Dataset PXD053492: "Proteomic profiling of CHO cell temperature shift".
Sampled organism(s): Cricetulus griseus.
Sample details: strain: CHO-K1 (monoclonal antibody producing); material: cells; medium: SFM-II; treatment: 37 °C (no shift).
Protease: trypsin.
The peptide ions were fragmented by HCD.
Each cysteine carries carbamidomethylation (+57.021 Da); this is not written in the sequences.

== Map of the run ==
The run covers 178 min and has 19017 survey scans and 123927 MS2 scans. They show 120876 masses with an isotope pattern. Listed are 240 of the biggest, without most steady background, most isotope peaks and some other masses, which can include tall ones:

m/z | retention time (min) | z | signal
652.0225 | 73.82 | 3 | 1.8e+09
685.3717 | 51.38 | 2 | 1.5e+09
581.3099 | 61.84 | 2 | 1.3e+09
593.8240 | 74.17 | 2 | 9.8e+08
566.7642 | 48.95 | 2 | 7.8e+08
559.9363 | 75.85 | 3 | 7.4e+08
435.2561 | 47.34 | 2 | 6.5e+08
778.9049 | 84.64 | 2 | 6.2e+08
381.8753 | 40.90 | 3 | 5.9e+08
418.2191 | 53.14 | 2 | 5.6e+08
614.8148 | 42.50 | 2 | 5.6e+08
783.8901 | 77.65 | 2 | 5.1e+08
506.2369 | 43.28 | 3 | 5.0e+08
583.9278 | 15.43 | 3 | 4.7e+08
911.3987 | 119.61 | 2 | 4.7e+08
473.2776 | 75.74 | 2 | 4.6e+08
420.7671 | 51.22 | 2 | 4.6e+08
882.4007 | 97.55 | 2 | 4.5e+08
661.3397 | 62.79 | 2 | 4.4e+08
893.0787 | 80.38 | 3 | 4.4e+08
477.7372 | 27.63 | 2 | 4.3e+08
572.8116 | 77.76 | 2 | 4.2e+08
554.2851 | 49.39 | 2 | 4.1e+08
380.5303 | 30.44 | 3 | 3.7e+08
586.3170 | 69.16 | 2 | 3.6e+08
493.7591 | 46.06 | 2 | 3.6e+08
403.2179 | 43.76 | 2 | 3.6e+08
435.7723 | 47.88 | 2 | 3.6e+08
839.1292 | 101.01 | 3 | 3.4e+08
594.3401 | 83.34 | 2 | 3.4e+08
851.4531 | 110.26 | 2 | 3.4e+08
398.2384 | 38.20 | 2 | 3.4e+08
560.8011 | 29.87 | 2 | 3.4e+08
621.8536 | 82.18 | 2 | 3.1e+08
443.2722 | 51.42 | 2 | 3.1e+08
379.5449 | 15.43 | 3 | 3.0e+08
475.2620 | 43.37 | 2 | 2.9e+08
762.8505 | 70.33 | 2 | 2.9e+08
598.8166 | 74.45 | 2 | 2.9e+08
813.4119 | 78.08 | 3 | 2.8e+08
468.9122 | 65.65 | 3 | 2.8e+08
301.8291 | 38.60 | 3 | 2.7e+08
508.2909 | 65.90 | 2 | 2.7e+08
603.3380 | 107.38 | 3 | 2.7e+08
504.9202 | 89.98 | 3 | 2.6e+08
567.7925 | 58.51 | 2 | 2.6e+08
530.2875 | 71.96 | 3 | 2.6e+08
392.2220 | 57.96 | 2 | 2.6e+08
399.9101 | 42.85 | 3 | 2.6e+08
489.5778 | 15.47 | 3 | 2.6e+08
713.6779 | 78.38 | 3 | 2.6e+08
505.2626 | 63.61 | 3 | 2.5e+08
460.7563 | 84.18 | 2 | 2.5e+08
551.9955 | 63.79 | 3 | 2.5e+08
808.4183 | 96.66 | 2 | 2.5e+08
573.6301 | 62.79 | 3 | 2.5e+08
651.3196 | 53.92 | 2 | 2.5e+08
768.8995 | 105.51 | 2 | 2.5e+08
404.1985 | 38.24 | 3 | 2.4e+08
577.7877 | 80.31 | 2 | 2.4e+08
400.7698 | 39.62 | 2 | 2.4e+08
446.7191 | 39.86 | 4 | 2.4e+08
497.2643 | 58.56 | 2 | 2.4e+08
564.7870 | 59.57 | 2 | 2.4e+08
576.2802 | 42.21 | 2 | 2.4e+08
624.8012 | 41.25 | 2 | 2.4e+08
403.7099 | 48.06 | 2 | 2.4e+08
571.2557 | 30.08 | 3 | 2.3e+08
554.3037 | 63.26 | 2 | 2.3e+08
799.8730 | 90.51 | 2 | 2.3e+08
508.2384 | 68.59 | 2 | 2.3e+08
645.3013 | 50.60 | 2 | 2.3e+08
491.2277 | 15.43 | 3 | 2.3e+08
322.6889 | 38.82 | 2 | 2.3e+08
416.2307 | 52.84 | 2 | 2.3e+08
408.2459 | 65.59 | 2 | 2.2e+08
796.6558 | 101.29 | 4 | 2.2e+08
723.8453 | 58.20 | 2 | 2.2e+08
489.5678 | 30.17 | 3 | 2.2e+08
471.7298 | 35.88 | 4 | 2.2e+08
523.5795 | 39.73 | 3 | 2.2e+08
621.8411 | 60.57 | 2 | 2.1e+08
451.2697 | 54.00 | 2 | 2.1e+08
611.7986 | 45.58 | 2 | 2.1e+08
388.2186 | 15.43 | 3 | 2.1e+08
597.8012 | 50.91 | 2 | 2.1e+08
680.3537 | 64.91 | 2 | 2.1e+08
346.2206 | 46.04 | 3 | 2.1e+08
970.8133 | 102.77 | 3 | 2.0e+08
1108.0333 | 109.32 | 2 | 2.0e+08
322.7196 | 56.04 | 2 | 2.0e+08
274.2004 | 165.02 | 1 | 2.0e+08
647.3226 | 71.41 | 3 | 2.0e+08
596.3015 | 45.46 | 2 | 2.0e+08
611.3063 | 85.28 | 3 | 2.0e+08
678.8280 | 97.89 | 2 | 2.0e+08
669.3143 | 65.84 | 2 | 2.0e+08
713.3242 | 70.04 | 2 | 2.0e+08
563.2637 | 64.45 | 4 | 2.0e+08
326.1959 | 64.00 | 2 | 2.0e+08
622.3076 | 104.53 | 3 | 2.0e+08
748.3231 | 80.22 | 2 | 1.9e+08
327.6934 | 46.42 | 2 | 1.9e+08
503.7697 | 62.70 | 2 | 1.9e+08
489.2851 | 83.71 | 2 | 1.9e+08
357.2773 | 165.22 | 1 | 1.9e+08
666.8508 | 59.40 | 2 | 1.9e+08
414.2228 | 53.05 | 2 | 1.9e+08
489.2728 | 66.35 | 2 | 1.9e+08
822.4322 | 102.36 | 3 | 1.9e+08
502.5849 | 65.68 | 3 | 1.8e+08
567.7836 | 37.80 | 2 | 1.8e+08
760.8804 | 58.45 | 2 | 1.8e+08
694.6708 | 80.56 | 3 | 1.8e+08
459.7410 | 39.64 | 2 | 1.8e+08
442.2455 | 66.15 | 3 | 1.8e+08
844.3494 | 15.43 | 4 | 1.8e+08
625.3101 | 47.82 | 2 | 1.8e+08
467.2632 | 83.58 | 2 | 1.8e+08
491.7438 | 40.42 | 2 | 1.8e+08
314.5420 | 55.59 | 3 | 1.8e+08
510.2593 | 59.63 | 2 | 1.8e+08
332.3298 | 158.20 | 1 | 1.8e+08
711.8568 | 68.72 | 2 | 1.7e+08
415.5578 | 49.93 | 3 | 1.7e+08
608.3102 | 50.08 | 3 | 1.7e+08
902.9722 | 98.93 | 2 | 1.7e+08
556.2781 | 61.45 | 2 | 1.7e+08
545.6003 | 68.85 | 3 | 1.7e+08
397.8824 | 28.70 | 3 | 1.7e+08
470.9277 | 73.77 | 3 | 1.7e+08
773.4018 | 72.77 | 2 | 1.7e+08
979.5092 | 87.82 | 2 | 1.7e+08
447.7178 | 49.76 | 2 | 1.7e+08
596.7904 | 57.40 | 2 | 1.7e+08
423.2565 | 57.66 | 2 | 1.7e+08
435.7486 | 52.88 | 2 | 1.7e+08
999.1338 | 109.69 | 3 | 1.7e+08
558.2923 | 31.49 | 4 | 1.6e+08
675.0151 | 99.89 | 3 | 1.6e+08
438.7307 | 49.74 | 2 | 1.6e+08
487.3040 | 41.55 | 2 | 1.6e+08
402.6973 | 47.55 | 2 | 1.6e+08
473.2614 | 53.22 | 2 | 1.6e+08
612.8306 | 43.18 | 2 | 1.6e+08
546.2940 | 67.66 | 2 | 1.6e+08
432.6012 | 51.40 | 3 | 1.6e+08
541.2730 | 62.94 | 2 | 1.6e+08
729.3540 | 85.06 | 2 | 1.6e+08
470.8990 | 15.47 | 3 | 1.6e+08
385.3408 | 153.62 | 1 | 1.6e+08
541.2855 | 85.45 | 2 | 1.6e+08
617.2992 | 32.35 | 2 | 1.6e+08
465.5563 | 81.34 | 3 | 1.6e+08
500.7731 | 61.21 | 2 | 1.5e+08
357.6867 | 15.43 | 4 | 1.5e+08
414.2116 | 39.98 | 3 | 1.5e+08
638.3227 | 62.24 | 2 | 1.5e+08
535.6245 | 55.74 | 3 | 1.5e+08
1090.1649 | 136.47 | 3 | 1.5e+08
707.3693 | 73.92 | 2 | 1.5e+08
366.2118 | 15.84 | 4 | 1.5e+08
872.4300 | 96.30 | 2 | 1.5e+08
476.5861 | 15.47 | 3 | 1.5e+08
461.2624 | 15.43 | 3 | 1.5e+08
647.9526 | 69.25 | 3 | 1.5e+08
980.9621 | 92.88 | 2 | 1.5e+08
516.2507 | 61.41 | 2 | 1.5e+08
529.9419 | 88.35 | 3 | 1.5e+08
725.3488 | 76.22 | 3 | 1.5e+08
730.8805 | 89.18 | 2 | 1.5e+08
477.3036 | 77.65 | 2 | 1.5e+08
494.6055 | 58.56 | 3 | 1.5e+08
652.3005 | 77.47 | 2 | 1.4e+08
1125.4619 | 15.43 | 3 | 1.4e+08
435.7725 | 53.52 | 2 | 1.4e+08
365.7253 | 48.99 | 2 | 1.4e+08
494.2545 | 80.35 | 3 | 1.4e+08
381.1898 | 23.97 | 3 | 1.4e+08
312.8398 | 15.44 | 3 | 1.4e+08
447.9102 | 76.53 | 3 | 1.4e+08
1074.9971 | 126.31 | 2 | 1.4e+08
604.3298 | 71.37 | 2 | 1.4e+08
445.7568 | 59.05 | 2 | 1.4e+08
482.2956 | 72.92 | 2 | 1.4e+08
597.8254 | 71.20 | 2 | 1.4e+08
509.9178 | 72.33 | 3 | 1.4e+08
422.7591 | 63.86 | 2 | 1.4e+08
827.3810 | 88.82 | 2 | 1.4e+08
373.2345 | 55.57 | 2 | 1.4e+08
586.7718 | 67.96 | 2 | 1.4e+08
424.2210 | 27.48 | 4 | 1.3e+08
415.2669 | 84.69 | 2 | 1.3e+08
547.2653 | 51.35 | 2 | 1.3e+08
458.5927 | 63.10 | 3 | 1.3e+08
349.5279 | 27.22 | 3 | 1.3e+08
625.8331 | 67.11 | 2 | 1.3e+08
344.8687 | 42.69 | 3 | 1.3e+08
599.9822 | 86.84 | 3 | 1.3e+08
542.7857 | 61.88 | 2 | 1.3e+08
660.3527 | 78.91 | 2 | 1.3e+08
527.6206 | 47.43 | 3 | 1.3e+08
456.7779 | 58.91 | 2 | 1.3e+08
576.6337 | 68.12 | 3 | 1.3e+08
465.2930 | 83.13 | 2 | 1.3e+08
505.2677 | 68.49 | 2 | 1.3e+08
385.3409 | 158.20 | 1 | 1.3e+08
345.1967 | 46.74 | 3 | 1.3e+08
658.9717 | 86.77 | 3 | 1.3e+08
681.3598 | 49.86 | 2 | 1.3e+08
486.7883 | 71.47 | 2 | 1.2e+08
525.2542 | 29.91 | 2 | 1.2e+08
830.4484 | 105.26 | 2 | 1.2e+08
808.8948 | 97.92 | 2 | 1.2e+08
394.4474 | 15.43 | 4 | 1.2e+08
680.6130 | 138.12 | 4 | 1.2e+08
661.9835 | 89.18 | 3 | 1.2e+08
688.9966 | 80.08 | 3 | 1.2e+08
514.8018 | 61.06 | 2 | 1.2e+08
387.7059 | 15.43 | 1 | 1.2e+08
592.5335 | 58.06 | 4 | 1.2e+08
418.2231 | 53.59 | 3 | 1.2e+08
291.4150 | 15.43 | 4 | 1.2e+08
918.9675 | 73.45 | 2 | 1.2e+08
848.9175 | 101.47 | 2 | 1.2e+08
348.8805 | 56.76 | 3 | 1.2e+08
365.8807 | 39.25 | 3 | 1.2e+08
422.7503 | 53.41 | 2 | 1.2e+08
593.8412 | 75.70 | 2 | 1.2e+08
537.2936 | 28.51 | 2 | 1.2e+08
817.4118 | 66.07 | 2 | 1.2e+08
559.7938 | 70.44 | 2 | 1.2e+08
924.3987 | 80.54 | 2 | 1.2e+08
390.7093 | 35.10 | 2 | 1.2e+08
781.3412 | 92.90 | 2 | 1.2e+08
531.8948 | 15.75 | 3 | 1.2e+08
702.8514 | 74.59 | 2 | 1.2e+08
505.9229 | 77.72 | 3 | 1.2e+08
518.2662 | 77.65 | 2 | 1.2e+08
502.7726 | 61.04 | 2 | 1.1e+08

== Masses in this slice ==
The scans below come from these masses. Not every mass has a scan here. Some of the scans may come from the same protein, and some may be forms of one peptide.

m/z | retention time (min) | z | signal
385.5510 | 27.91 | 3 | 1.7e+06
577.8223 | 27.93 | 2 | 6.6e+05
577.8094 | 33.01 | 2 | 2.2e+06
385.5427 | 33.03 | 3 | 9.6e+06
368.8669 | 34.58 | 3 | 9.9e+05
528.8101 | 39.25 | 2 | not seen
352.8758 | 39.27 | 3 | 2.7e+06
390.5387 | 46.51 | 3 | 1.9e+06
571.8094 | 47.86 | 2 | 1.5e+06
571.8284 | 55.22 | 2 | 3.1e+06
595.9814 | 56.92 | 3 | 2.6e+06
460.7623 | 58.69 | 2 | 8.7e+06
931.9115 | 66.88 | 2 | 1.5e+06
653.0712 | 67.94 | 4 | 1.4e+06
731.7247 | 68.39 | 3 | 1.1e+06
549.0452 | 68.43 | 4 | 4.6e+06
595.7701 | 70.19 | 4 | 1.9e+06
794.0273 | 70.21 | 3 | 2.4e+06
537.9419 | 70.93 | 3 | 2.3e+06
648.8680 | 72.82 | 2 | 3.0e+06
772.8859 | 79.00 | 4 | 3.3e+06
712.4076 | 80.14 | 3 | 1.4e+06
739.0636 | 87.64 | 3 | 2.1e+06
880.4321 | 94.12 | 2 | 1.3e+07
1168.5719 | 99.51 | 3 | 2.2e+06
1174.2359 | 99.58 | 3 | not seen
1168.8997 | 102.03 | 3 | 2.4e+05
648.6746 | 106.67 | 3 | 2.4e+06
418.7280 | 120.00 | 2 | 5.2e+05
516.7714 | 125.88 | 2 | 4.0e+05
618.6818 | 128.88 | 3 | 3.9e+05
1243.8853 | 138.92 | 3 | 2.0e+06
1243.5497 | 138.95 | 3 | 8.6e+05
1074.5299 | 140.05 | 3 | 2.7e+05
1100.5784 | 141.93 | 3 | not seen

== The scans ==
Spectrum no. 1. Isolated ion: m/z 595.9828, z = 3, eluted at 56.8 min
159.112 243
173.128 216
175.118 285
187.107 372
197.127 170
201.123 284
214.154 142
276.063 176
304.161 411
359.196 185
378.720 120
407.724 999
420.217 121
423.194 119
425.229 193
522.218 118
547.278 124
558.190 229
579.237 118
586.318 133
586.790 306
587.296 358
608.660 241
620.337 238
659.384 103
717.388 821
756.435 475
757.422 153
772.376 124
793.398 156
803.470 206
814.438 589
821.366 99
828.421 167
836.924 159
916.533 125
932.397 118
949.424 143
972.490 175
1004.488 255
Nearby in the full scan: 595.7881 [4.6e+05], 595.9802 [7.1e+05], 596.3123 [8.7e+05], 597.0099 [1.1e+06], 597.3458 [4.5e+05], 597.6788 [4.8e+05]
Proposed peptides:
  LSLADKENTPPSLSGTR	99%
Source protein: Ribonucleoside-diphosphate reductase subunit M2 (Rrm2, G3I2K8)
Annotation: [(173.13, "a2"), (175.12, "y1"), (201.12, "b2"), (359.20, "y7++"), (407.72, "y8++"), (420.22, "y4"), (620.34, "y6"), (717.39, "y7"), (793.40, "y15++"), (814.44, "y8"), (828.42, "y16-NH3++"), (836.92, "y16++"), (972.49, "b9")]

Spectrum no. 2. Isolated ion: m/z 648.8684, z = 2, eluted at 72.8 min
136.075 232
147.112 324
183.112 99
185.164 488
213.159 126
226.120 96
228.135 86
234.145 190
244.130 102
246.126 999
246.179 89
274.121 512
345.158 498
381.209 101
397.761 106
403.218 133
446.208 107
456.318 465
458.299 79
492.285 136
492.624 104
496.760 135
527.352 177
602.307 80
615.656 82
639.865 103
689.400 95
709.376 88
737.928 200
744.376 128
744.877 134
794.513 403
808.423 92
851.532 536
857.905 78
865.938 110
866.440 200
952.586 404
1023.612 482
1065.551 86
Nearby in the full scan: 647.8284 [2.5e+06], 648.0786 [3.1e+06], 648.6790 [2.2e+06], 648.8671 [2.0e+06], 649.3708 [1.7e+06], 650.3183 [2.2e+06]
Proposed peptides:
  CLATGPGIAPIVK	99%
Source protein: Filamin, beta (Flnb, G3HFM4)
Annotation: [(147.11, "y1"), (185.16, "internal-IV-CO"), (213.16, "internal-IV"), (246.13, "a2"), (246.18, "y2"), (274.12, "b2"), (345.16, "b3"), (397.76, "y8++"), (446.21, "b4"), (456.32, "y4"), (527.35, "y5"), (639.87, "parent-H2O++"), (794.51, "y8"), (851.53, "y9"), (952.59, "y10"), (1023.61, "y11")]

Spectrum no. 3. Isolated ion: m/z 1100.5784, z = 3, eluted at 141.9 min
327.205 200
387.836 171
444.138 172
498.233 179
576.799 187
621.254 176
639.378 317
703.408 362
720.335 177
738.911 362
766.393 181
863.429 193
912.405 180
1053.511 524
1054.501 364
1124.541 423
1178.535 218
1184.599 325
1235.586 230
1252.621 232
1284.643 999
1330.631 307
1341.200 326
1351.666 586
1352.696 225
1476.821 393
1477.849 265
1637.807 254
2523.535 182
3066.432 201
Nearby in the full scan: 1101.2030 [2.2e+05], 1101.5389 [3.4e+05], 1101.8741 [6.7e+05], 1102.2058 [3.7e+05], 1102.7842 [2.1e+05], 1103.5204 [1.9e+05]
Proposed peptides:
  DLLPVKPVETAIEAWWVVQAGYITEDDIK isolated at M+1	90%
Source protein: Protein FAM91A1 isoform X7 (LOC103158860, A0A9J7GJ86)
Annotation: [(703.41, "b13++"), (720.34, "y6"), (738.91, "b14++"), (1053.51, "y9"), (1124.54, "y10"), (1235.59, "y11-NH3"), (1252.62, "y11"), (1351.67, "y12"), (1476.82, "b14")]

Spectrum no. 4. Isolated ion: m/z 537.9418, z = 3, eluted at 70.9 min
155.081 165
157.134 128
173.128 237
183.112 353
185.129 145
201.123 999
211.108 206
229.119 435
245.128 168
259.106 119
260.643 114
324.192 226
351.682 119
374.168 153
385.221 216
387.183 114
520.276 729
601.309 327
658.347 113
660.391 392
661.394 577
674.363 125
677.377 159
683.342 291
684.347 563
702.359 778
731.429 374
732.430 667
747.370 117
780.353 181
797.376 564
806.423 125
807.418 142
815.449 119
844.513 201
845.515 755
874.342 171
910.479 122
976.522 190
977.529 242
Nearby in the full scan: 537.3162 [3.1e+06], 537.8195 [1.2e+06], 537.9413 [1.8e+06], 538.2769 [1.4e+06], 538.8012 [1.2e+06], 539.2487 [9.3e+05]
Proposed peptides:
  FREPATINYPFEK	90%
Source protein: NADH dehydrogenase [ubiquinone] iron-sulfur protein 8, mitochondrial (Ndufs8, A0A8C2N4P9)
Annotation: [(260.64, "y4++"), (351.68, "b6++"), (520.28, "y4"), (601.31, "b5"), (674.36, "a6"), (683.34, "y5"), (684.35, "b6-H2O"), (702.36, "b6"), (780.35, "y6-NH3"), (797.38, "y6"), (815.45, "b7"), (910.48, "y7")]

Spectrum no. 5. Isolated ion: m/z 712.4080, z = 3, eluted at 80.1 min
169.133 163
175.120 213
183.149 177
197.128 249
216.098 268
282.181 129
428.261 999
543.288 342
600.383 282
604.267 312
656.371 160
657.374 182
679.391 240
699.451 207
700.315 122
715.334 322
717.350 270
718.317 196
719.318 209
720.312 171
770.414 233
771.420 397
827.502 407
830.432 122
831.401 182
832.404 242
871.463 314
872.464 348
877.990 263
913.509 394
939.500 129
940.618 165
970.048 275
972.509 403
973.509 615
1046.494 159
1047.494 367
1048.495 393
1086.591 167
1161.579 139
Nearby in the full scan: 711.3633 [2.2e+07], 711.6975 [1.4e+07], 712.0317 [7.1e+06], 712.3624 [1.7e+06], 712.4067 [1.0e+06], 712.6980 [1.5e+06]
Proposed peptides:
  VPLATITDQQQLQVSPLKR	90%
Source protein: Ribonucleoside-diphosphate reductase subunit M2 (Rrm2, G3I2K8)
Annotation: [(169.13, "a2"), (175.12, "y1"), (197.13, "b2"), (282.18, "internal-PLA"), (600.38, "y5"), (679.39, "y18+++"), (699.45, "y6"), (827.50, "y7"), (877.99, "y15++"), (913.51, "y16++"), (970.05, "y17++")]
Apparently also in the isolation window: KACADATLSQITTNIDPVGR, 3+, precursor 711.03. Ions: y4 428.26, y5 543.29, y6 656.37, b7 718.32, y7 770.41, b8 831.40, y8 871.46, y9 972.51, b10 1046.49

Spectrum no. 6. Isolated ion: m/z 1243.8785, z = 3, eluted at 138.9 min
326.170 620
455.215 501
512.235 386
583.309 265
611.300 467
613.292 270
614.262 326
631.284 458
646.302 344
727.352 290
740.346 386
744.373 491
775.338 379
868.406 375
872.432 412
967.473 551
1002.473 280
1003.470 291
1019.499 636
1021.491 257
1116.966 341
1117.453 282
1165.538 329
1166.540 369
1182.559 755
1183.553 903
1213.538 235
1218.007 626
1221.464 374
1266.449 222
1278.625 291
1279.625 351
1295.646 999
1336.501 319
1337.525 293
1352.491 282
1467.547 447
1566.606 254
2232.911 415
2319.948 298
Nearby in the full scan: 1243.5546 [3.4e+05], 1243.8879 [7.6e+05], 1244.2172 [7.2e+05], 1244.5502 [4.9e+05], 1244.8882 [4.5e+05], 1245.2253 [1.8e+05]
Proposed peptides:
  SGIQNMLQFYIPEVEGVEQ(+0.98)VMDDESDEKEADSP	60%
  SGIQNMLQFYIPEVEGVEQVMDDESDEKEADSP isolated at M+1	20%
Deamidation and a 13C precursor both add about 1 Da.
Source protein: a variant or close relative of NFU1 iron-sulfur cluster scaffold homolog, mitochondrial (I79_015748, G3HXM0), if the peptide is right
Annotation under the best match: [(326.17, "internal-PEV"), (455.22, "internal-PEVE"), (512.24, "internal-PEVEG"), (611.30, "internal-PEVEGV"), (614.26, "b6-NH3"), (631.28, "b6"), (646.30, "y6"), (727.35, "b7-NH3"), (744.37, "b7"), (775.34, "y7"), (872.43, "b8"), (1002.47, "b9-NH3"), (1003.47, "b9-NH3 isotope"), (1019.50, "b9"), (1165.54, "b10-NH3"), (1166.54, "b10-NH3 isotope"), (1182.56, "b10"), (1183.55, "b10 isotope"), (1218.01, "y22++"), (1221.46, "y11"), (1278.63, "b11-NH3"), (1279.63, "b11-NH3 isotope"), (1295.65, "b11"), (1336.50, "y12"), (1467.55, "y13"), (1566.61, "y14"), (2319.95, "y21-H2O")]

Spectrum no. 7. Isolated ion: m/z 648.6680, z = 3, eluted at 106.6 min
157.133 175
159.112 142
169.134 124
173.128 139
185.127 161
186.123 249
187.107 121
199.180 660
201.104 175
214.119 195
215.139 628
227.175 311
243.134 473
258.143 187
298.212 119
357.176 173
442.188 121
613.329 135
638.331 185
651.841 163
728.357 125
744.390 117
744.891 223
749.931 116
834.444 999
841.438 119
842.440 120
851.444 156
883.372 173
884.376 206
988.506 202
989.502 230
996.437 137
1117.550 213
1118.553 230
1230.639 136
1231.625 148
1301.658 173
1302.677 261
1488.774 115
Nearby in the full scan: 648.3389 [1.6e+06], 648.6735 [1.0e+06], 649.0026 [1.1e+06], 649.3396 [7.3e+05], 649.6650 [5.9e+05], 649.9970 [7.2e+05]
Proposed peptides:
  LEN(+0.98)VSVALEFLDHESIK	35%
  LENVSVALEFLDHESIK isolated at M+1	5%
Deamidation and a 13C precursor both add about 1 Da.
Source protein: Filamin, beta (Flnb, G3HFM4), if the peptide is right
Annotation under the best match: [(215.14, "a2"), (243.13, "b2"), (258.14, "internal-SVA"), (613.33, "y5"), (728.36, "y6"), (744.39, "y13++"), (841.44, "y7"), (842.44, "y15-H2O++"), (851.44, "y15++"), (988.51, "y8"), (989.50, "y8 isotope"), (1117.55, "y9"), (1118.55, "y9 isotope"), (1230.64, "y10")]

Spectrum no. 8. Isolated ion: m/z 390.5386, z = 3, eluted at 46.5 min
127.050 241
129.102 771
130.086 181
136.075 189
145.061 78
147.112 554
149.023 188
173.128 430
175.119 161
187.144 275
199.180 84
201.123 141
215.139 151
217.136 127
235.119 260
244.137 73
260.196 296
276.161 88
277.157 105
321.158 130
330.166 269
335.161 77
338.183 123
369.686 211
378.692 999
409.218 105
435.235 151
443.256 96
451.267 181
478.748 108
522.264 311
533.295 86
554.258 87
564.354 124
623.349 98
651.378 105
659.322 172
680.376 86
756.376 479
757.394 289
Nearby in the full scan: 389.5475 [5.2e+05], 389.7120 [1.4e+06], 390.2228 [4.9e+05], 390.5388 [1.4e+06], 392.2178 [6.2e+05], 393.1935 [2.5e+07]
Proposed peptides:
  GGVSIPHSPYR	99%
Source protein: Filamin, beta (Flnb, G3HFM4)
Annotation: [(136.08, "Imm-Y"), (175.12, "y1"), (321.16, "y2-NH3"), (330.17, "y5++"), (338.18, "y2"), (369.69, "y6-H2O++"), (378.69, "y6++"), (435.24, "y3"), (478.75, "y8++"), (522.26, "y4"), (659.32, "y5"), (756.38, "y6")]

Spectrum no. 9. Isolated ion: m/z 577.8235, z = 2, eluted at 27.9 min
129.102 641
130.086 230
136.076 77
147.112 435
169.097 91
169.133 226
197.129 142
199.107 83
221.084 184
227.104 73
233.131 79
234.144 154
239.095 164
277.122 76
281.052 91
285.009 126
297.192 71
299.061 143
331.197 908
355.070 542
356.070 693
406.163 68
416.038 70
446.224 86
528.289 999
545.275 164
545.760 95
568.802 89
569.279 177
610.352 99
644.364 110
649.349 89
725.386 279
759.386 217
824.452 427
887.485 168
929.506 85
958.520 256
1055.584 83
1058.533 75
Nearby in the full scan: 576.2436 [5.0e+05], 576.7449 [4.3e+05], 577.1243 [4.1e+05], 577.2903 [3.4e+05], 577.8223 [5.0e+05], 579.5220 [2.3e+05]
Proposed peptides:
  VPAKDVVDPSK	99%
Source protein: Filamin, beta (Flnb, G3HFM4)
Annotation: [(129.10, "y1-H2O"), (130.09, "y1-NH3"), (147.11, "y1"), (169.10, "internal-PA"), (169.13, "a2"), (197.13, "b2"), (234.14, "y2"), (297.19, "internal-PAK"), (331.20, "y3"), (446.22, "y4"), (528.29, "y10++"), (610.35, "b6"), (644.36, "y6"), (759.39, "y7"), (824.45, "b8"), (887.49, "y8"), (958.52, "y9"), (1055.58, "y10")]

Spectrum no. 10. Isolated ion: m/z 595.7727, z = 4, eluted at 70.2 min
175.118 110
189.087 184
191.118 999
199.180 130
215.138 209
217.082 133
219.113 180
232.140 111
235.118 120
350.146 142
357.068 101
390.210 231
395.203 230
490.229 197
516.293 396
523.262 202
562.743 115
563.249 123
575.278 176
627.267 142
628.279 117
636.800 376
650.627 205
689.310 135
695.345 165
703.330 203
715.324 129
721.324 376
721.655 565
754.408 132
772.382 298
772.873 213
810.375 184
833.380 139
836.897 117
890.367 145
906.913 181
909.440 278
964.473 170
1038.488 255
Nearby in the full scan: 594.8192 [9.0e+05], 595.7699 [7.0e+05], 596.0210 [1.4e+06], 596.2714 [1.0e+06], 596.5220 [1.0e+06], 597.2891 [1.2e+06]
Proposed peptides:
  AFPDHFTYEPHEVDATQGYR	90%
Source protein: Glycogen [starch] synthase (Gys1, A0A061I228)
Annotation: [(175.12, "y1"), (191.12, "a2"), (219.11, "b2"), (235.12, "internal-PH"), (350.15, "internal-PDH"), (395.20, "y3"), (523.26, "y4"), (636.80, "y11++"), (650.63, "y16+++"), (695.35, "y6"), (715.32, "b6"), (721.32, "y18+++"), (721.66, "y18+++ isotope"), (810.38, "y7"), (833.38, "y14++"), (906.91, "y15++"), (909.44, "y8"), (1038.49, "y9")]

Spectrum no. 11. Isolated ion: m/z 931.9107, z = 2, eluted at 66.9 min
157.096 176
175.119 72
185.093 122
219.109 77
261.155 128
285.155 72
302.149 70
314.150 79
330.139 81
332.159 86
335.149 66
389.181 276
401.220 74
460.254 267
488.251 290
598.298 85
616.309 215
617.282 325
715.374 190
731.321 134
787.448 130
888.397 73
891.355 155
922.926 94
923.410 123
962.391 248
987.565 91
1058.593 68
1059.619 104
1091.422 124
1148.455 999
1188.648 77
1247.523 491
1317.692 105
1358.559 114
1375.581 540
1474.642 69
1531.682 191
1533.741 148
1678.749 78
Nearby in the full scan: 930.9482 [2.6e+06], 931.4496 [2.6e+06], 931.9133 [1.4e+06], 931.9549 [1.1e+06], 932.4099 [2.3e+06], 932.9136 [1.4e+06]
Proposed peptides:
  SPFGVQVGEACNPNACR	99%
Source protein: Filamin, beta (Flnb, G3HFM4)
Annotation: [(157.10, "a2"), (175.12, "y1"), (185.09, "b2"), (285.16, "internal-GVQ"), (302.15, "internal-PFG"), (314.15, "b3-H2O"), (332.16, "b3"), (335.15, "y2"), (389.18, "b4"), (401.22, "internal-PFGV"), (460.25, "a5"), (488.25, "b5"), (598.30, "b6-H2O"), (616.31, "b6"), (617.28, "y5"), (715.37, "b7"), (731.32, "y6"), (888.40, "y16++"), (891.36, "y7"), (923.41, "parent-NH3++"), (962.39, "y8"), (1091.42, "y9"), (1148.46, "y10"), (1247.52, "y11"), (1358.56, "y12-NH3"), (1375.58, "y12"), (1474.64, "y13"), (1531.68, "y14"), (1678.75, "y15")]

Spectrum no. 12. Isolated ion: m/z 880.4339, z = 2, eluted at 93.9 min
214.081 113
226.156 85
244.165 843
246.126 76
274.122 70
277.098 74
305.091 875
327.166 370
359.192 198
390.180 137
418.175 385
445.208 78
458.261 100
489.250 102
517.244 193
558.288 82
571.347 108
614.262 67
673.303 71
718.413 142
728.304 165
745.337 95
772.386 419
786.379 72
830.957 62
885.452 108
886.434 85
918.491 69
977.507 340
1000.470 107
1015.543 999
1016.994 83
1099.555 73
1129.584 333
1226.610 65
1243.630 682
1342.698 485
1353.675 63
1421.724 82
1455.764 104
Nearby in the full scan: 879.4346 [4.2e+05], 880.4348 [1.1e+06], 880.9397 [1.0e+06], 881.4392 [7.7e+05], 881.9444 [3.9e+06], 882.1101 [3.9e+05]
Proposed peptides:
  SGCIVNNPAEFIVDPK	99%
Source protein: Filamin, beta (Flnb, G3HFM4)
Annotation: [(226.16, "y2-H2O"), (244.17, "y2"), (246.13, "internal-CI-CO"), (274.12, "internal-CI"), (277.10, "a3"), (305.09, "b3"), (359.19, "y3"), (390.18, "a4"), (418.18, "b4"), (445.21, "internal-PAEF"), (458.26, "y4"), (489.25, "a5"), (517.24, "b5"), (558.29, "internal-PAEFI"), (571.35, "y5"), (614.26, "b6-NH3"), (718.41, "y6"), (728.30, "b7-NH3"), (918.49, "y8"), (1015.54, "y9"), (1129.58, "y10"), (1226.61, "y11-NH3"), (1243.63, "y11"), (1342.70, "y12")]

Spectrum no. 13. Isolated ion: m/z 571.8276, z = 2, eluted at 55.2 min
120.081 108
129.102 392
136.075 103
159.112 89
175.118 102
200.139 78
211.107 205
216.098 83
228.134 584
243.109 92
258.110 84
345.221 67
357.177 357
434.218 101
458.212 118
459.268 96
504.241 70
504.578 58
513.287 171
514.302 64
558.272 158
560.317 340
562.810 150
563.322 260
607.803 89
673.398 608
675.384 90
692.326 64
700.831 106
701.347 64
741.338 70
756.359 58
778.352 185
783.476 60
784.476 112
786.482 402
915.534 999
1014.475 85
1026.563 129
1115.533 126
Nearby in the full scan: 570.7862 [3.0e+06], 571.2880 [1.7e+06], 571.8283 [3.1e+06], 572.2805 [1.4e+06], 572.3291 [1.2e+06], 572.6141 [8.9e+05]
Proposed peptides:
  VQEIITNAVR	99%
Source protein: Ribonucleoside-diphosphate reductase subunit M2 (Rrm2, G3I2K8)
Annotation: [(175.12, "y1"), (200.14, "a2"), (211.11, "b2-NH3"), (216.10, "internal-TN"), (228.13, "b2"), (258.11, "internal-QE"), (345.22, "y3"), (357.18, "b3"), (459.27, "y4"), (513.29, "y9-H2O++"), (560.32, "y5"), (563.32, "parent-NH3++"), (673.40, "y6"), (786.48, "y7"), (915.53, "y8"), (1026.56, "y9-NH3")]
Apparently also in the isolation window: VSQWVTVHTQDVCR, 3+, precursor 572.28. Ions: y3 434.22, y6 778.35, y8 1014.48, y9 1115.53

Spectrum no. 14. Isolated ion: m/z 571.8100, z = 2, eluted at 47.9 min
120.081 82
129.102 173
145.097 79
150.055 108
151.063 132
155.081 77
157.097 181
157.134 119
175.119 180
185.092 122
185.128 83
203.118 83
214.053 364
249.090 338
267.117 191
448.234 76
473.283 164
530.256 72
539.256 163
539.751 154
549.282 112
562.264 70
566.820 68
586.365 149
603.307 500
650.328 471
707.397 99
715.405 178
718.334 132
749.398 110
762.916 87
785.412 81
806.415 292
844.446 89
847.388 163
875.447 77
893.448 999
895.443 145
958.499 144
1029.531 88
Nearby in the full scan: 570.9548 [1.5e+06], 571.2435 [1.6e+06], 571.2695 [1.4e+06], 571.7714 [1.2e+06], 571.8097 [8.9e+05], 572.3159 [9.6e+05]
Proposed peptides:
  LANEEIAQVR	99%
Source protein: Transforming acidic coiled-coil-containing protein 3 isoform X2 (Tacc3, A0A9J7EZ69)
Annotation: [(157.13, "a2"), (175.12, "y1"), (185.13, "b2"), (473.28, "y4"), (586.37, "y5"), (715.41, "y6"), (844.45, "y7"), (958.50, "y8"), (1029.53, "y9")]

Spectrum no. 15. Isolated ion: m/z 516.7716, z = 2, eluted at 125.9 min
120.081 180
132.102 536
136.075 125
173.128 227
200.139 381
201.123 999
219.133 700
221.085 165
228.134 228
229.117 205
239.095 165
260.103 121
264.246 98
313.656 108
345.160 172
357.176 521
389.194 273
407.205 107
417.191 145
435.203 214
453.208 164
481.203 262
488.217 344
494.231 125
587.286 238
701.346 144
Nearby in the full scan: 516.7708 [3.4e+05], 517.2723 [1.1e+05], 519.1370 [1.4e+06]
Proposed peptides:
  DLQMVNISL	99%
Source protein: Prohibitin (Phb2, A0A8C2QFN4)
Annotation: [(132.10, "y1"), (200.14, "internal-NI-CO"), (201.12, "a2"), (219.13, "y2"), (228.13, "internal-NI"), (229.12, "b2"), (345.16, "internal-MVN"), (357.18, "b3"), (488.22, "b4"), (587.29, "b5")]

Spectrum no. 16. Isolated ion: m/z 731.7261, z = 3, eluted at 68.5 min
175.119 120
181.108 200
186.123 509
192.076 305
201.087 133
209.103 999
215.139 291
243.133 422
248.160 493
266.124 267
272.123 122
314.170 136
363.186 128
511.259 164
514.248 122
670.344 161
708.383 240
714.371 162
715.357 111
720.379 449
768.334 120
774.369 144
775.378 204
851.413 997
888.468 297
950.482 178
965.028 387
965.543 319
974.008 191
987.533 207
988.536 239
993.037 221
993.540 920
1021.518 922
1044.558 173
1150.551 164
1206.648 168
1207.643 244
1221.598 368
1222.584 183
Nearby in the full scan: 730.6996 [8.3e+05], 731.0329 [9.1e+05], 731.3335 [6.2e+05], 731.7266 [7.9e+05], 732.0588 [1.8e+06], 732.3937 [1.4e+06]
Proposed peptides:
  AHGPGLQGGLVGKPAEFTIDTK	90%
Source protein: Filamin, beta (Flnb, G3HFM4)
Annotation: [(181.11, "a2"), (209.10, "b2"), (248.16, "y2"), (266.12, "b3"), (363.19, "y3"), (511.26, "y9++"), (775.38, "b9"), (888.47, "b10"), (987.53, "b11"), (988.54, "b11 isotope"), (993.04, "y20++"), (1021.52, "y9"), (1044.56, "b12")]

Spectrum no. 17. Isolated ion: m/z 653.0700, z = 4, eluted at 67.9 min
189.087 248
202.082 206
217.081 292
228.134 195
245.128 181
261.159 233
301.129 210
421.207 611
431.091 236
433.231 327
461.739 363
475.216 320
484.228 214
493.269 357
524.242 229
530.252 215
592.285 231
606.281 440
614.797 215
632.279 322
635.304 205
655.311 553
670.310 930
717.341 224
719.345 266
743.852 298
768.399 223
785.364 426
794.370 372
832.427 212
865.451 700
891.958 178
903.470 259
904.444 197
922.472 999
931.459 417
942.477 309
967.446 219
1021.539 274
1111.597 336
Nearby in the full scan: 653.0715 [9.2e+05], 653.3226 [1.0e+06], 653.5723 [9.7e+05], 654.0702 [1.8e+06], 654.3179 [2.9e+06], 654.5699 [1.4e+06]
Proposed peptides:
  YHGQHVTGSPFQFTVGPLGEGGAHK isolated at M+1	90%
Source protein: Filamin, beta (Flnb, G3HFM4)
Annotation: [(245.13, "internal-PF"), (301.13, "b2"), (433.23, "y9++"), (461.74, "y10++"), (475.22, "b9-H2O++"), (484.23, "b9++"), (524.24, "b10-NH3++"), (606.28, "b11++"), (655.31, "y7"), (670.31, "b12++"), (743.85, "b13++"), (768.40, "y8"), (785.36, "b14-H2O++"), (794.37, "b14++"), (865.45, "y9"), (922.47, "y10"), (967.45, "b9"), (1021.54, "y11")]

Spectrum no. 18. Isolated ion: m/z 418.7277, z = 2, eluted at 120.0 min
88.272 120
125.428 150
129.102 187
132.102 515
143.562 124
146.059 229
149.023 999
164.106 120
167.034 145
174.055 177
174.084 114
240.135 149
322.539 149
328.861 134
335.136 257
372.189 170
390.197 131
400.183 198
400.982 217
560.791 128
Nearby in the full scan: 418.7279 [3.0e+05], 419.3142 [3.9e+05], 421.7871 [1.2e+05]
Proposed peptides: unassigned

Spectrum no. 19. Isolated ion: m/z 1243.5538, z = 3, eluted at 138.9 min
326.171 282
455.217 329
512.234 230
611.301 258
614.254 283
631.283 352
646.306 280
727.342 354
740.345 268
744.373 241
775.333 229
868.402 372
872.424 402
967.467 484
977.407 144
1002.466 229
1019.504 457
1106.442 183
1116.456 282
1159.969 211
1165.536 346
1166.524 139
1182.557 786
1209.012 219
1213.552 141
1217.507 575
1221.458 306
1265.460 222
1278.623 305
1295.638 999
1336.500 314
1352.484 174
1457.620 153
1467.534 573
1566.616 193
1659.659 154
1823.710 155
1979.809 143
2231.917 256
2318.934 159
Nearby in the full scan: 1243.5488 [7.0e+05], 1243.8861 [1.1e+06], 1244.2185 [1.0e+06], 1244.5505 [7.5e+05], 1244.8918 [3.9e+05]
Proposed peptides:
  SGIQNMLQFYIPEVEGVEQVMDDESDEKEADSP	99%
Source protein: a variant or close relative of NFU1 iron-sulfur cluster scaffold homolog, mitochondrial (I79_015748, G3HXM0)
Annotation: [(326.17, "internal-PEV"), (512.23, "internal-PEVEG"), (611.30, "internal-PEVEGV"), (614.25, "b6-NH3"), (631.28, "b6"), (646.31, "y6"), (727.34, "b7-NH3"), (744.37, "b7"), (775.33, "y7"), (872.42, "b8"), (977.41, "y9"), (1002.47, "b9-NH3"), (1019.50, "b9"), (1106.44, "y10"), (1159.97, "y21-H2O++"), (1165.54, "b10-NH3"), (1182.56, "b10"), (1209.01, "y22-NH3++"), (1217.51, "y22++"), (1221.46, "y11"), (1278.62, "b11-NH3"), (1295.64, "b11"), (1336.50, "y12"), (1467.53, "y13"), (1566.62, "y14"), (1823.71, "y16"), (1979.81, "y18"), (2318.93, "y21-H2O")]

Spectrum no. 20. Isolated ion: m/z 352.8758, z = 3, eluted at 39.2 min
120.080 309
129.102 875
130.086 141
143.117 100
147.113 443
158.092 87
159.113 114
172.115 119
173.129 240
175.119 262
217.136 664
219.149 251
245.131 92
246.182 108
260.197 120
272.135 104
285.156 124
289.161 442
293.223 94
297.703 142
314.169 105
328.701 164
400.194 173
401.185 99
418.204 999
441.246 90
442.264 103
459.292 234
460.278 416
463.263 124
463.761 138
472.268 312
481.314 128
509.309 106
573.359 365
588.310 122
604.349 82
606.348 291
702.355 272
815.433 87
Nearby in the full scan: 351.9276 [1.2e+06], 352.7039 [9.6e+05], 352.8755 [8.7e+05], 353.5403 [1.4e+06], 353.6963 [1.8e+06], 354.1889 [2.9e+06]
Proposed peptides:
  IKINGLENR	99%
Source protein: Filamin, beta (Flnb, G3HFM4)
Annotation: [(158.09, "y1-NH3"), (175.12, "y1"), (272.14, "y2-NH3"), (285.16, "internal-ING"), (289.16, "y2"), (400.19, "y3-H2O"), (418.20, "y3"), (463.26, "y8-H2O++"), (463.76, "y8-H2O++ isotope"), (472.27, "y8++"), (509.31, "b5-NH3"), (588.31, "y5"), (702.36, "y6"), (815.43, "y7")]

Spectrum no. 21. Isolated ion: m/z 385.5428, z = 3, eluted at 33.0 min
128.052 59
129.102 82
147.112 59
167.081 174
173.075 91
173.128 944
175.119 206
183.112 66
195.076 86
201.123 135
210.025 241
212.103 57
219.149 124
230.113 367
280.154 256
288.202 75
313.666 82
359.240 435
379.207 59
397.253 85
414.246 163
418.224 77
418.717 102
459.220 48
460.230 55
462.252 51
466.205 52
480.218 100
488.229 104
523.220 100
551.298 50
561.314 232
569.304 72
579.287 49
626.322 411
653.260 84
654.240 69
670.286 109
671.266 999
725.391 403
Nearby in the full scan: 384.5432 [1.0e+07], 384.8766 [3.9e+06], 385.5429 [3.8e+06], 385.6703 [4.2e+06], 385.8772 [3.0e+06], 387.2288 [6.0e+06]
Proposed peptides:
  SLTQVGGDHIK	99%
Source protein: Filamin, beta (Flnb, G3HFM4)
Annotation: [(129.10, "y1-H2O"), (147.11, "y1"), (173.13, "a2"), (183.11, "b2-H2O"), (201.12, "b2"), (313.67, "y6++"), (397.25, "y3"), (418.22, "y8-H2O++"), (418.72, "y8-NH3++"), (551.30, "y5-H2O"), (569.30, "y5"), (626.32, "y6"), (725.39, "y7")]

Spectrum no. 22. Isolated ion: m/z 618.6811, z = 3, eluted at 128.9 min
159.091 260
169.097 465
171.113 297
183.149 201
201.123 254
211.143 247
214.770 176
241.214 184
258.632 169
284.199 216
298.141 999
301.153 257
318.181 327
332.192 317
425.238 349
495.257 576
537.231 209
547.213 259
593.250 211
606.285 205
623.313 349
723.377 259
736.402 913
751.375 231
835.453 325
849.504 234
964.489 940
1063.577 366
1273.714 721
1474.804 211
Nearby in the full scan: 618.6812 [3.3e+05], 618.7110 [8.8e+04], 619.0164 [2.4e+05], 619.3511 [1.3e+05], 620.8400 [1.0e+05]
Proposed peptides:
  GLLPAEPIVDILQYGQK	99%
Source protein: Transforming acidic coiled-coil-containing protein 3 isoform X2 (Tacc3, A0A9J7EZ69)
Annotation: [(169.10, "internal-PA"), (171.11, "b2"), (183.15, "internal-LP-CO"), (211.14, "internal-LP"), (284.20, "b3"), (298.14, "internal-PAE"), (332.19, "y3"), (425.24, "internal-PIVD"), (495.26, "y4"), (606.29, "y5-NH3"), (623.31, "y5"), (736.40, "y6"), (1063.58, "y9"), (1273.71, "y11")]

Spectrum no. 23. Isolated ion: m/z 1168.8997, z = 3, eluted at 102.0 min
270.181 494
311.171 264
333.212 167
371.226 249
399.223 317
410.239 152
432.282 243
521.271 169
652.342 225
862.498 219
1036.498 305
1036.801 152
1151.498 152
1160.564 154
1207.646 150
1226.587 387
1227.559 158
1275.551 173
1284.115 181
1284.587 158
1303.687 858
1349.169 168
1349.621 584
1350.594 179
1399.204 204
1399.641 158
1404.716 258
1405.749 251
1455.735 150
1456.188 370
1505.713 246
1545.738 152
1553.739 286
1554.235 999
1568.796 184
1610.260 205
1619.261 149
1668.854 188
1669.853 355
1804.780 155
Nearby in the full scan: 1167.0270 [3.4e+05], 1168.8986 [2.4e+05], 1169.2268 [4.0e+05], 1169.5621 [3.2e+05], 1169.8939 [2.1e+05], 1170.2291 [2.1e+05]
Proposed peptides:
  GLVEPVNVMDN(+0.98)GDGTHTVTYTPSQEGPYIVSVK	60%
  GLVEPVN(+0.98)VMDNGDGTHTVTYTPSQEGPYIVSVK	15%
  GLVEPVNVMDNGDGTHTVTYTPSQEGPYIVSVK isolated at M+1	5%
Source protein: Filamin, beta (Flnb, G3HFM4)
Annotation under the best match: [(270.18, "b3"), (311.17, "internal-PVN"), (333.21, "y3"), (371.23, "a4"), (399.22, "b4"), (410.24, "internal-PVNV"), (432.28, "y4"), (652.34, "y12++"), (862.50, "y8"), (1036.50, "b10-H2O"), (1226.59, "b12"), (1303.69, "y12"), (1350.59, "b26++"), (1404.72, "y13"), (1553.74, "y29++"), (1554.24, "y29++ isotope"), (1668.85, "y15"), (1669.85, "y15 isotope")]

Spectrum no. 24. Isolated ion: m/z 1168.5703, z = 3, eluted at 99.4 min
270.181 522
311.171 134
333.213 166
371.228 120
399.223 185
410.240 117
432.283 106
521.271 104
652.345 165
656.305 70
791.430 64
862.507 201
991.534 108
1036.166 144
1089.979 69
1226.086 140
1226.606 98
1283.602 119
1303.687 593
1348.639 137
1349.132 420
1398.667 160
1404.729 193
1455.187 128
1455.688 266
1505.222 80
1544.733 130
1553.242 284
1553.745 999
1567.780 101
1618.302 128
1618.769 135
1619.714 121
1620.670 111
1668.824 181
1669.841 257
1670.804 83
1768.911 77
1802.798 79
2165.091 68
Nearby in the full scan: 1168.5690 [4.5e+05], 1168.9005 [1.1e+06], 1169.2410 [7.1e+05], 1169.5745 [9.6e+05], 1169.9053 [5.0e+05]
Proposed peptides:
  GLVEPVNVMDNGDGTHTVTYTPSQEGPYIVSVK	90%
Source protein: Filamin, beta (Flnb, G3HFM4)
Annotation: [(270.18, "b3"), (311.17, "internal-PVN"), (333.21, "y3"), (371.23, "a4"), (399.22, "b4"), (410.24, "internal-PVNV"), (432.28, "y4"), (652.35, "y12++"), (656.31, "internal-PVNVMD"), (791.43, "b8-NH3"), (862.51, "y8"), (991.53, "y9"), (1303.69, "y12"), (1348.64, "y25++"), (1349.13, "y25++ isotope"), (1398.67, "b27++"), (1404.73, "y13"), (1455.19, "y27++"), (1455.69, "y27++ isotope"), (1544.73, "y29-NH3++"), (1553.24, "y29++"), (1553.75, "y29++ isotope"), (1567.78, "y14"), (1668.82, "y15"), (1669.84, "y15 isotope"), (1670.80, "b32-NH3++")]

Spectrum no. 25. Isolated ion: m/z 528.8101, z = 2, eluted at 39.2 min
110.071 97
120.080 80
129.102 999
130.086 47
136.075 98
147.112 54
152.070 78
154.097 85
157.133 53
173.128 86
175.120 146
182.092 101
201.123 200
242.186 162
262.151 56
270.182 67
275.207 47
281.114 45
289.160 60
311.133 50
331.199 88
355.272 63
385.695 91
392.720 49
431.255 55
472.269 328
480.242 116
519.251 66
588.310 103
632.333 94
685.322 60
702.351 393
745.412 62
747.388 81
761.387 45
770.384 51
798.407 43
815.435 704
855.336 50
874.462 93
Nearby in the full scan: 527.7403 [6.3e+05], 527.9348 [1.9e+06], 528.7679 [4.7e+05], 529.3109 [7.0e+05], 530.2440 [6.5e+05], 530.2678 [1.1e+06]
The same neutral mass as scan 20, in a different charge state and at about the same time. The peaks in common include that scan's y1, y2, y5, y6, y7 and y8++.
Proposed peptides:
  IKINGLENR	99%
Source protein: Filamin, beta (Flnb, G3HFM4)
Annotation: [(175.12, "y1"), (242.19, "b2"), (289.16, "y2"), (355.27, "b3"), (472.27, "y8++"), (588.31, "y5"), (685.32, "y6-NH3"), (702.35, "y6"), (798.41, "y7-NH3"), (815.44, "y7")]

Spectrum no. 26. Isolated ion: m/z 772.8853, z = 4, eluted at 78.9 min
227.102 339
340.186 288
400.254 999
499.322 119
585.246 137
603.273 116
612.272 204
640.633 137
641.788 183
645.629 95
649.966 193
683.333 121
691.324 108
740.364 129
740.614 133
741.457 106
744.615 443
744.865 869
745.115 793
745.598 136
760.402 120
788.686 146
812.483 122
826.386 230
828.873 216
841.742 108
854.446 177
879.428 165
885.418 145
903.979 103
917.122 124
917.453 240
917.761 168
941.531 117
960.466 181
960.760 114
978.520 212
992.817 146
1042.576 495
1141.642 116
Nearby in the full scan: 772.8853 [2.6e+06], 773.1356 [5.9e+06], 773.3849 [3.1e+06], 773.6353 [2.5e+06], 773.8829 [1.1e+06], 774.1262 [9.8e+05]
Proposed peptides:
  IPEINSSDMSAHVTSPSGHVTEAEIVPVGK	90%
Source protein: Filamin, beta (Flnb, G3HFM4)
Annotation: [(227.10, "internal-PE"), (340.19, "b3"), (400.25, "y4"), (499.32, "y5"), (641.79, "b12++"), (649.97, "b19+++"), (691.32, "b13++"), (741.46, "y7"), (744.62, "y29++++"), (744.87, "y29++++ isotope"), (745.12, "y29++++ 2nd isotope"), (760.40, "y15++"), (812.48, "y8"), (826.39, "b24+++"), (854.45, "y17++"), (879.43, "y26+++"), (903.98, "y18++"), (917.12, "y27+++"), (917.45, "y27+++ isotope"), (941.53, "y9"), (1042.58, "y10"), (1141.64, "y11")]

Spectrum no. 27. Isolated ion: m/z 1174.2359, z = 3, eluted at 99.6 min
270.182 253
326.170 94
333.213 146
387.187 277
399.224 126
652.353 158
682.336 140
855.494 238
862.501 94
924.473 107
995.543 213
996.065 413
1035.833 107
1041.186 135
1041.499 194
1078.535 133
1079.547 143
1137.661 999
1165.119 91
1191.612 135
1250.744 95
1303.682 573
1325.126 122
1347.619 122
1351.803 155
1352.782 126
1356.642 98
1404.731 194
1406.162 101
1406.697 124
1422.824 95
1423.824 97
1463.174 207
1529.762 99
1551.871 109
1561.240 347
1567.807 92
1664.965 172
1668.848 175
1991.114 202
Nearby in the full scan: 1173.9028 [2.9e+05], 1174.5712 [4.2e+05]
Proposed peptides:
  GLVEPVNVM(+15.99)DNGDGTHTVTYTPSQEGPYIVSVK isolated at M+1	85%
Source protein: Filamin, beta (Flnb, G3HFM4)
Annotation: [(270.18, "b3"), (326.17, "internal-VEP"), (333.21, "y3"), (399.22, "b4"), (652.35, "y12++"), (862.50, "y8"), (1303.68, "y12"), (1347.62, "y25-H2O++"), (1356.64, "y25++"), (1404.73, "y13"), (1406.16, "y26++"), (1463.17, "y27++"), (1561.24, "y29++"), (1567.81, "y14"), (1668.85, "y15")]

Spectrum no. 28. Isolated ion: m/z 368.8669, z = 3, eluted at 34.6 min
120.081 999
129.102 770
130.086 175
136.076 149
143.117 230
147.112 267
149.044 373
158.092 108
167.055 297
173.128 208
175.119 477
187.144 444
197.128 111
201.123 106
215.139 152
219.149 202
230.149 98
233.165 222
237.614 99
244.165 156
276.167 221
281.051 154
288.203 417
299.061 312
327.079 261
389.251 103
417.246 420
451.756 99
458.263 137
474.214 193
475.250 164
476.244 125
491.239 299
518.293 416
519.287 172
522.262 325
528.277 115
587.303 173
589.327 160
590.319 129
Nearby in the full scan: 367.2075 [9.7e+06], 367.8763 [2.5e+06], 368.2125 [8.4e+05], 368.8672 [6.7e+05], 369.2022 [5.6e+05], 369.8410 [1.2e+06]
Proposed peptides:
  TKEIDELTR	98%
Source protein: Transforming acidic coiled-coil-containing protein 3 isoform X2 (Tacc3, A0A9J7EZ69)
Annotation: [(158.09, "y1-NH3"), (175.12, "y1"), (230.15, "b2"), (276.17, "y2"), (389.25, "y3"), (518.29, "y4"), (587.30, "b5")]

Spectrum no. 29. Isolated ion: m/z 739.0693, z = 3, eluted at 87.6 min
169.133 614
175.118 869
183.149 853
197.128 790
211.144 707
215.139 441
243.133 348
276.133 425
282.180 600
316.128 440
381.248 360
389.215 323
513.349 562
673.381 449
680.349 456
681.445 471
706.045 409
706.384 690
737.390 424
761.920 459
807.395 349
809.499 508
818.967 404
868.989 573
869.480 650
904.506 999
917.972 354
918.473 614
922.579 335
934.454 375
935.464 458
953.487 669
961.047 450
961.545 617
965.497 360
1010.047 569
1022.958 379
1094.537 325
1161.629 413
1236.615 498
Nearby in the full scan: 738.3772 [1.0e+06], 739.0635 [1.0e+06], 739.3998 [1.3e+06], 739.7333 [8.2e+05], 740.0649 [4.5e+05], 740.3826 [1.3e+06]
Relative to scan 5, the neutral mass is about 79.98 Da heavier. The peaks in common include scan 5's b2 and y1. Moved by the same mass, divided by the ion's charge: that scan's y15++ to 917.97, y16++ to 953.49, y18+++ to 706.05.
Proposed peptides:
  VPLATITDQQQLQVS(+79.97)PLKR	90%
Source protein: Ribonucleoside-diphosphate reductase subunit M2 (Rrm2, G3I2K8)
Annotation: [(169.13, "a2"), (175.12, "y1"), (183.15, "internal-PL-CO"), (197.13, "b2"), (211.14, "internal-PL"), (215.14, "internal-TI"), (282.18, "internal-PLA"), (381.25, "b4"), (513.35, "y4"), (680.35, "y5"), (681.45, "y6-H3PO4"), (706.05, "y18+++"), (706.38, "y18+++ isotope"), (761.92, "y13-H3PO4++"), (809.50, "y7-H3PO4"), (868.99, "y15-H3PO4++"), (904.51, "y16-H3PO4++"), (917.97, "y15++"), (918.47, "y15++ isotope"), (922.58, "y8-H3PO4"), (953.49, "y16++"), (961.05, "y17-H3PO4++"), (961.55, "y17-H3PO4++ isotope")]

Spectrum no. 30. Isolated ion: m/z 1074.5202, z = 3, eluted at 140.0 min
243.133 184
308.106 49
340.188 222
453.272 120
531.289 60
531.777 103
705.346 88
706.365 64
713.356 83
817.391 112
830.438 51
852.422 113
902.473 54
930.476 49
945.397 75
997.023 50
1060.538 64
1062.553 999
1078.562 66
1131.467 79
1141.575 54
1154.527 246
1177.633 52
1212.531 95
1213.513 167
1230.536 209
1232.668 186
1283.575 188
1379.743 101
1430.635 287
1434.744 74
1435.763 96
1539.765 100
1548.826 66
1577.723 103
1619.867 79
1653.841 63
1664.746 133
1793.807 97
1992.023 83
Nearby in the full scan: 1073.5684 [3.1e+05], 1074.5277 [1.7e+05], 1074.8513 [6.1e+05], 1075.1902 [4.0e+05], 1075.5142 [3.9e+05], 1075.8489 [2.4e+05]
Proposed peptides:
  QNSGATAEADWVPLELCFGIPLFSSELNR	90%
Source protein: Protein FAM91A1 isoform X7 (LOC103158860, A0A9J7GJ86)
Annotation: [(308.11, "internal-CF"), (340.19, "internal-PLE"), (453.27, "internal-PLEL"), (531.29, "y4"), (531.78, "y9++"), (705.35, "y6"), (852.42, "y7"), (945.40, "b10"), (1062.55, "y9"), (1131.47, "b11"), (1212.53, "b12-H2O"), (1213.51, "b12-NH3"), (1230.54, "b12"), (1232.67, "y11"), (1379.74, "y12"), (1539.77, "y13"), (1992.02, "y17")]
Apparently also in the isolation window: IEIESFFEGEDFSETLTR, 2+, precursor 1074.99. Ions: b2 243.13, y10 1154.53, y11 1283.58, y12 1430.64, y14 1664.75

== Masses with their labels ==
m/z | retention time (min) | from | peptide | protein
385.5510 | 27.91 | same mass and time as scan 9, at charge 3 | VPAKDVVDPSK | Flnb
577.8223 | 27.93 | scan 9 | VPAKDVVDPSK | Flnb
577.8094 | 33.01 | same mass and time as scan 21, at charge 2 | SLTQVGGDHIK | Flnb
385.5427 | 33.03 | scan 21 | SLTQVGGDHIK | Flnb
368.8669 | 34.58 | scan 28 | TKEIDELTR | Tacc3
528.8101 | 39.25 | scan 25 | IKINGLENR | Flnb
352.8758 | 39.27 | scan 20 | IKINGLENR | Flnb
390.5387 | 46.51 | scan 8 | GGVSIPHSPYR | Flnb
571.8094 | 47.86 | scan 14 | LANEEIAQVR | Tacc3
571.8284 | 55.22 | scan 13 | VQEIITNAVR | Rrm2
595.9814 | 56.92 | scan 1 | LSLADKENTPPSLSGTR | Rrm2
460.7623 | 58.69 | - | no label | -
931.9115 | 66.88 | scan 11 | SPFGVQVGEACNPNACR | Flnb
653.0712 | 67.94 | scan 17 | YHGQHVTGSPFQFTVGPLGEGGAHK isolated at M+1 | Flnb
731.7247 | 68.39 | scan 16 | AHGPGLQGGLVGKPAEFTIDTK | Flnb
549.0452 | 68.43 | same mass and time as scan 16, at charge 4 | AHGPGLQGGLVGKPAEFTIDTK | Flnb
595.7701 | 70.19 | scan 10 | AFPDHFTYEPHEVDATQGYR | Gys1
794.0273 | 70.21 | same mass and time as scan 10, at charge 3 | AFPDHFTYEPHEVDATQGYR | Gys1
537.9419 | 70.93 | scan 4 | FREPATINYPFEK | Ndufs8
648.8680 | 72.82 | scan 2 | CLATGPGIAPIVK | Flnb
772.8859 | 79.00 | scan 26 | IPEINSSDMSAHVTSPSGHVTEAEIVPVGK | Flnb
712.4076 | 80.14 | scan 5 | VPLATITDQQQLQVSPLKR | Rrm2
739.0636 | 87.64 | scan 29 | VPLATITDQQQLQVS(+79.97)PLKR | Rrm2
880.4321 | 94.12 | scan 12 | SGCIVNNPAEFIVDPK | Flnb
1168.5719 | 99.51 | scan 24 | GLVEPVNVMDNGDGTHTVTYTPSQEGPYIVSVK | Flnb
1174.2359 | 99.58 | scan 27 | GLVEPVNVM(+15.99)DNGDGTHTVTYTPSQEGPYIVSVK isolated at M+1 | Flnb
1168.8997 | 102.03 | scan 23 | GLVEPVNVMDN(+0.98)GDGTHTVTYTPSQEGPYIVSVK (modification uncertain) | Flnb
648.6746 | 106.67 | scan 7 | LEN(+0.98)VSVALEFLDHESIK (only a guess) | Flnb, if the peptide is right
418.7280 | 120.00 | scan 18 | no label | -
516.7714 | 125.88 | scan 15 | DLQMVNISL | Phb2
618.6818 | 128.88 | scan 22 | GLLPAEPIVDILQYGQK | Tacc3
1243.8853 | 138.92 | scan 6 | SGIQNMLQFYIPEVEGVEQ(+0.98)VMDDESDEKEADSP (uncertain) | a variant or close relative of NFU1 iron-sulfur cluster scaffold homolog, mitochondrial (G3HXM0), if the peptide is right
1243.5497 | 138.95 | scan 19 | SGIQNMLQFYIPEVEGVEQVMDDESDEKEADSP | a variant or close relative of NFU1 iron-sulfur cluster scaffold homolog, mitochondrial (G3HXM0)
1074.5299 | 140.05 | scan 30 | QNSGATAEADWVPLELCFGIPLFSSELNR | Protein FAM91A1 isoform X7 (A0A9J7GJ86)
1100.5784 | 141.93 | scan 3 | DLLPVKPVETAIEAWWVVQAGYITEDDIK isolated at M+1 | Protein FAM91A1 isoform X7 (A0A9J7GJ86)

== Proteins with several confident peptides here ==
- Scans 1, 5, 13 and 29: 3 peptides of Ribonucleoside-diphosphate reductase subunit M2 (Rrm2, G3I2K8). These scans cover residues 6-41 and 290-299 of its 390 residues.
- Scans 2, 8, 9, 11, 12, 16, 17, 20, 21, 23, 24, 25, 26 and 27: 11 peptides of Filamin, beta (Flnb, G3HFM4). These scans cover residues 440-456, 658-673, 723-733, 947-955, 1045-1066, 1257-1267, 1413-1423, 1464-1496, 1617-1629, 2121-2150 and 2171-2195 of its 2602 residues. Scan 7 may belong here too.
- Scans 3 and 30: 2 peptides of Protein FAM91A1 isoform X7 (LOC103158860, A0A9J7GJ86). These scans cover residues 155-183 and 710-738 of its 838 residues.
- Scans 14, 22 and 28: 3 peptides of Transforming acidic coiled-coil-containing protein 3 isoform X2 (Tacc3, A0A9J7EZ69). These scans cover residues 468-484, 619-628 and 660-668 of its 680 residues.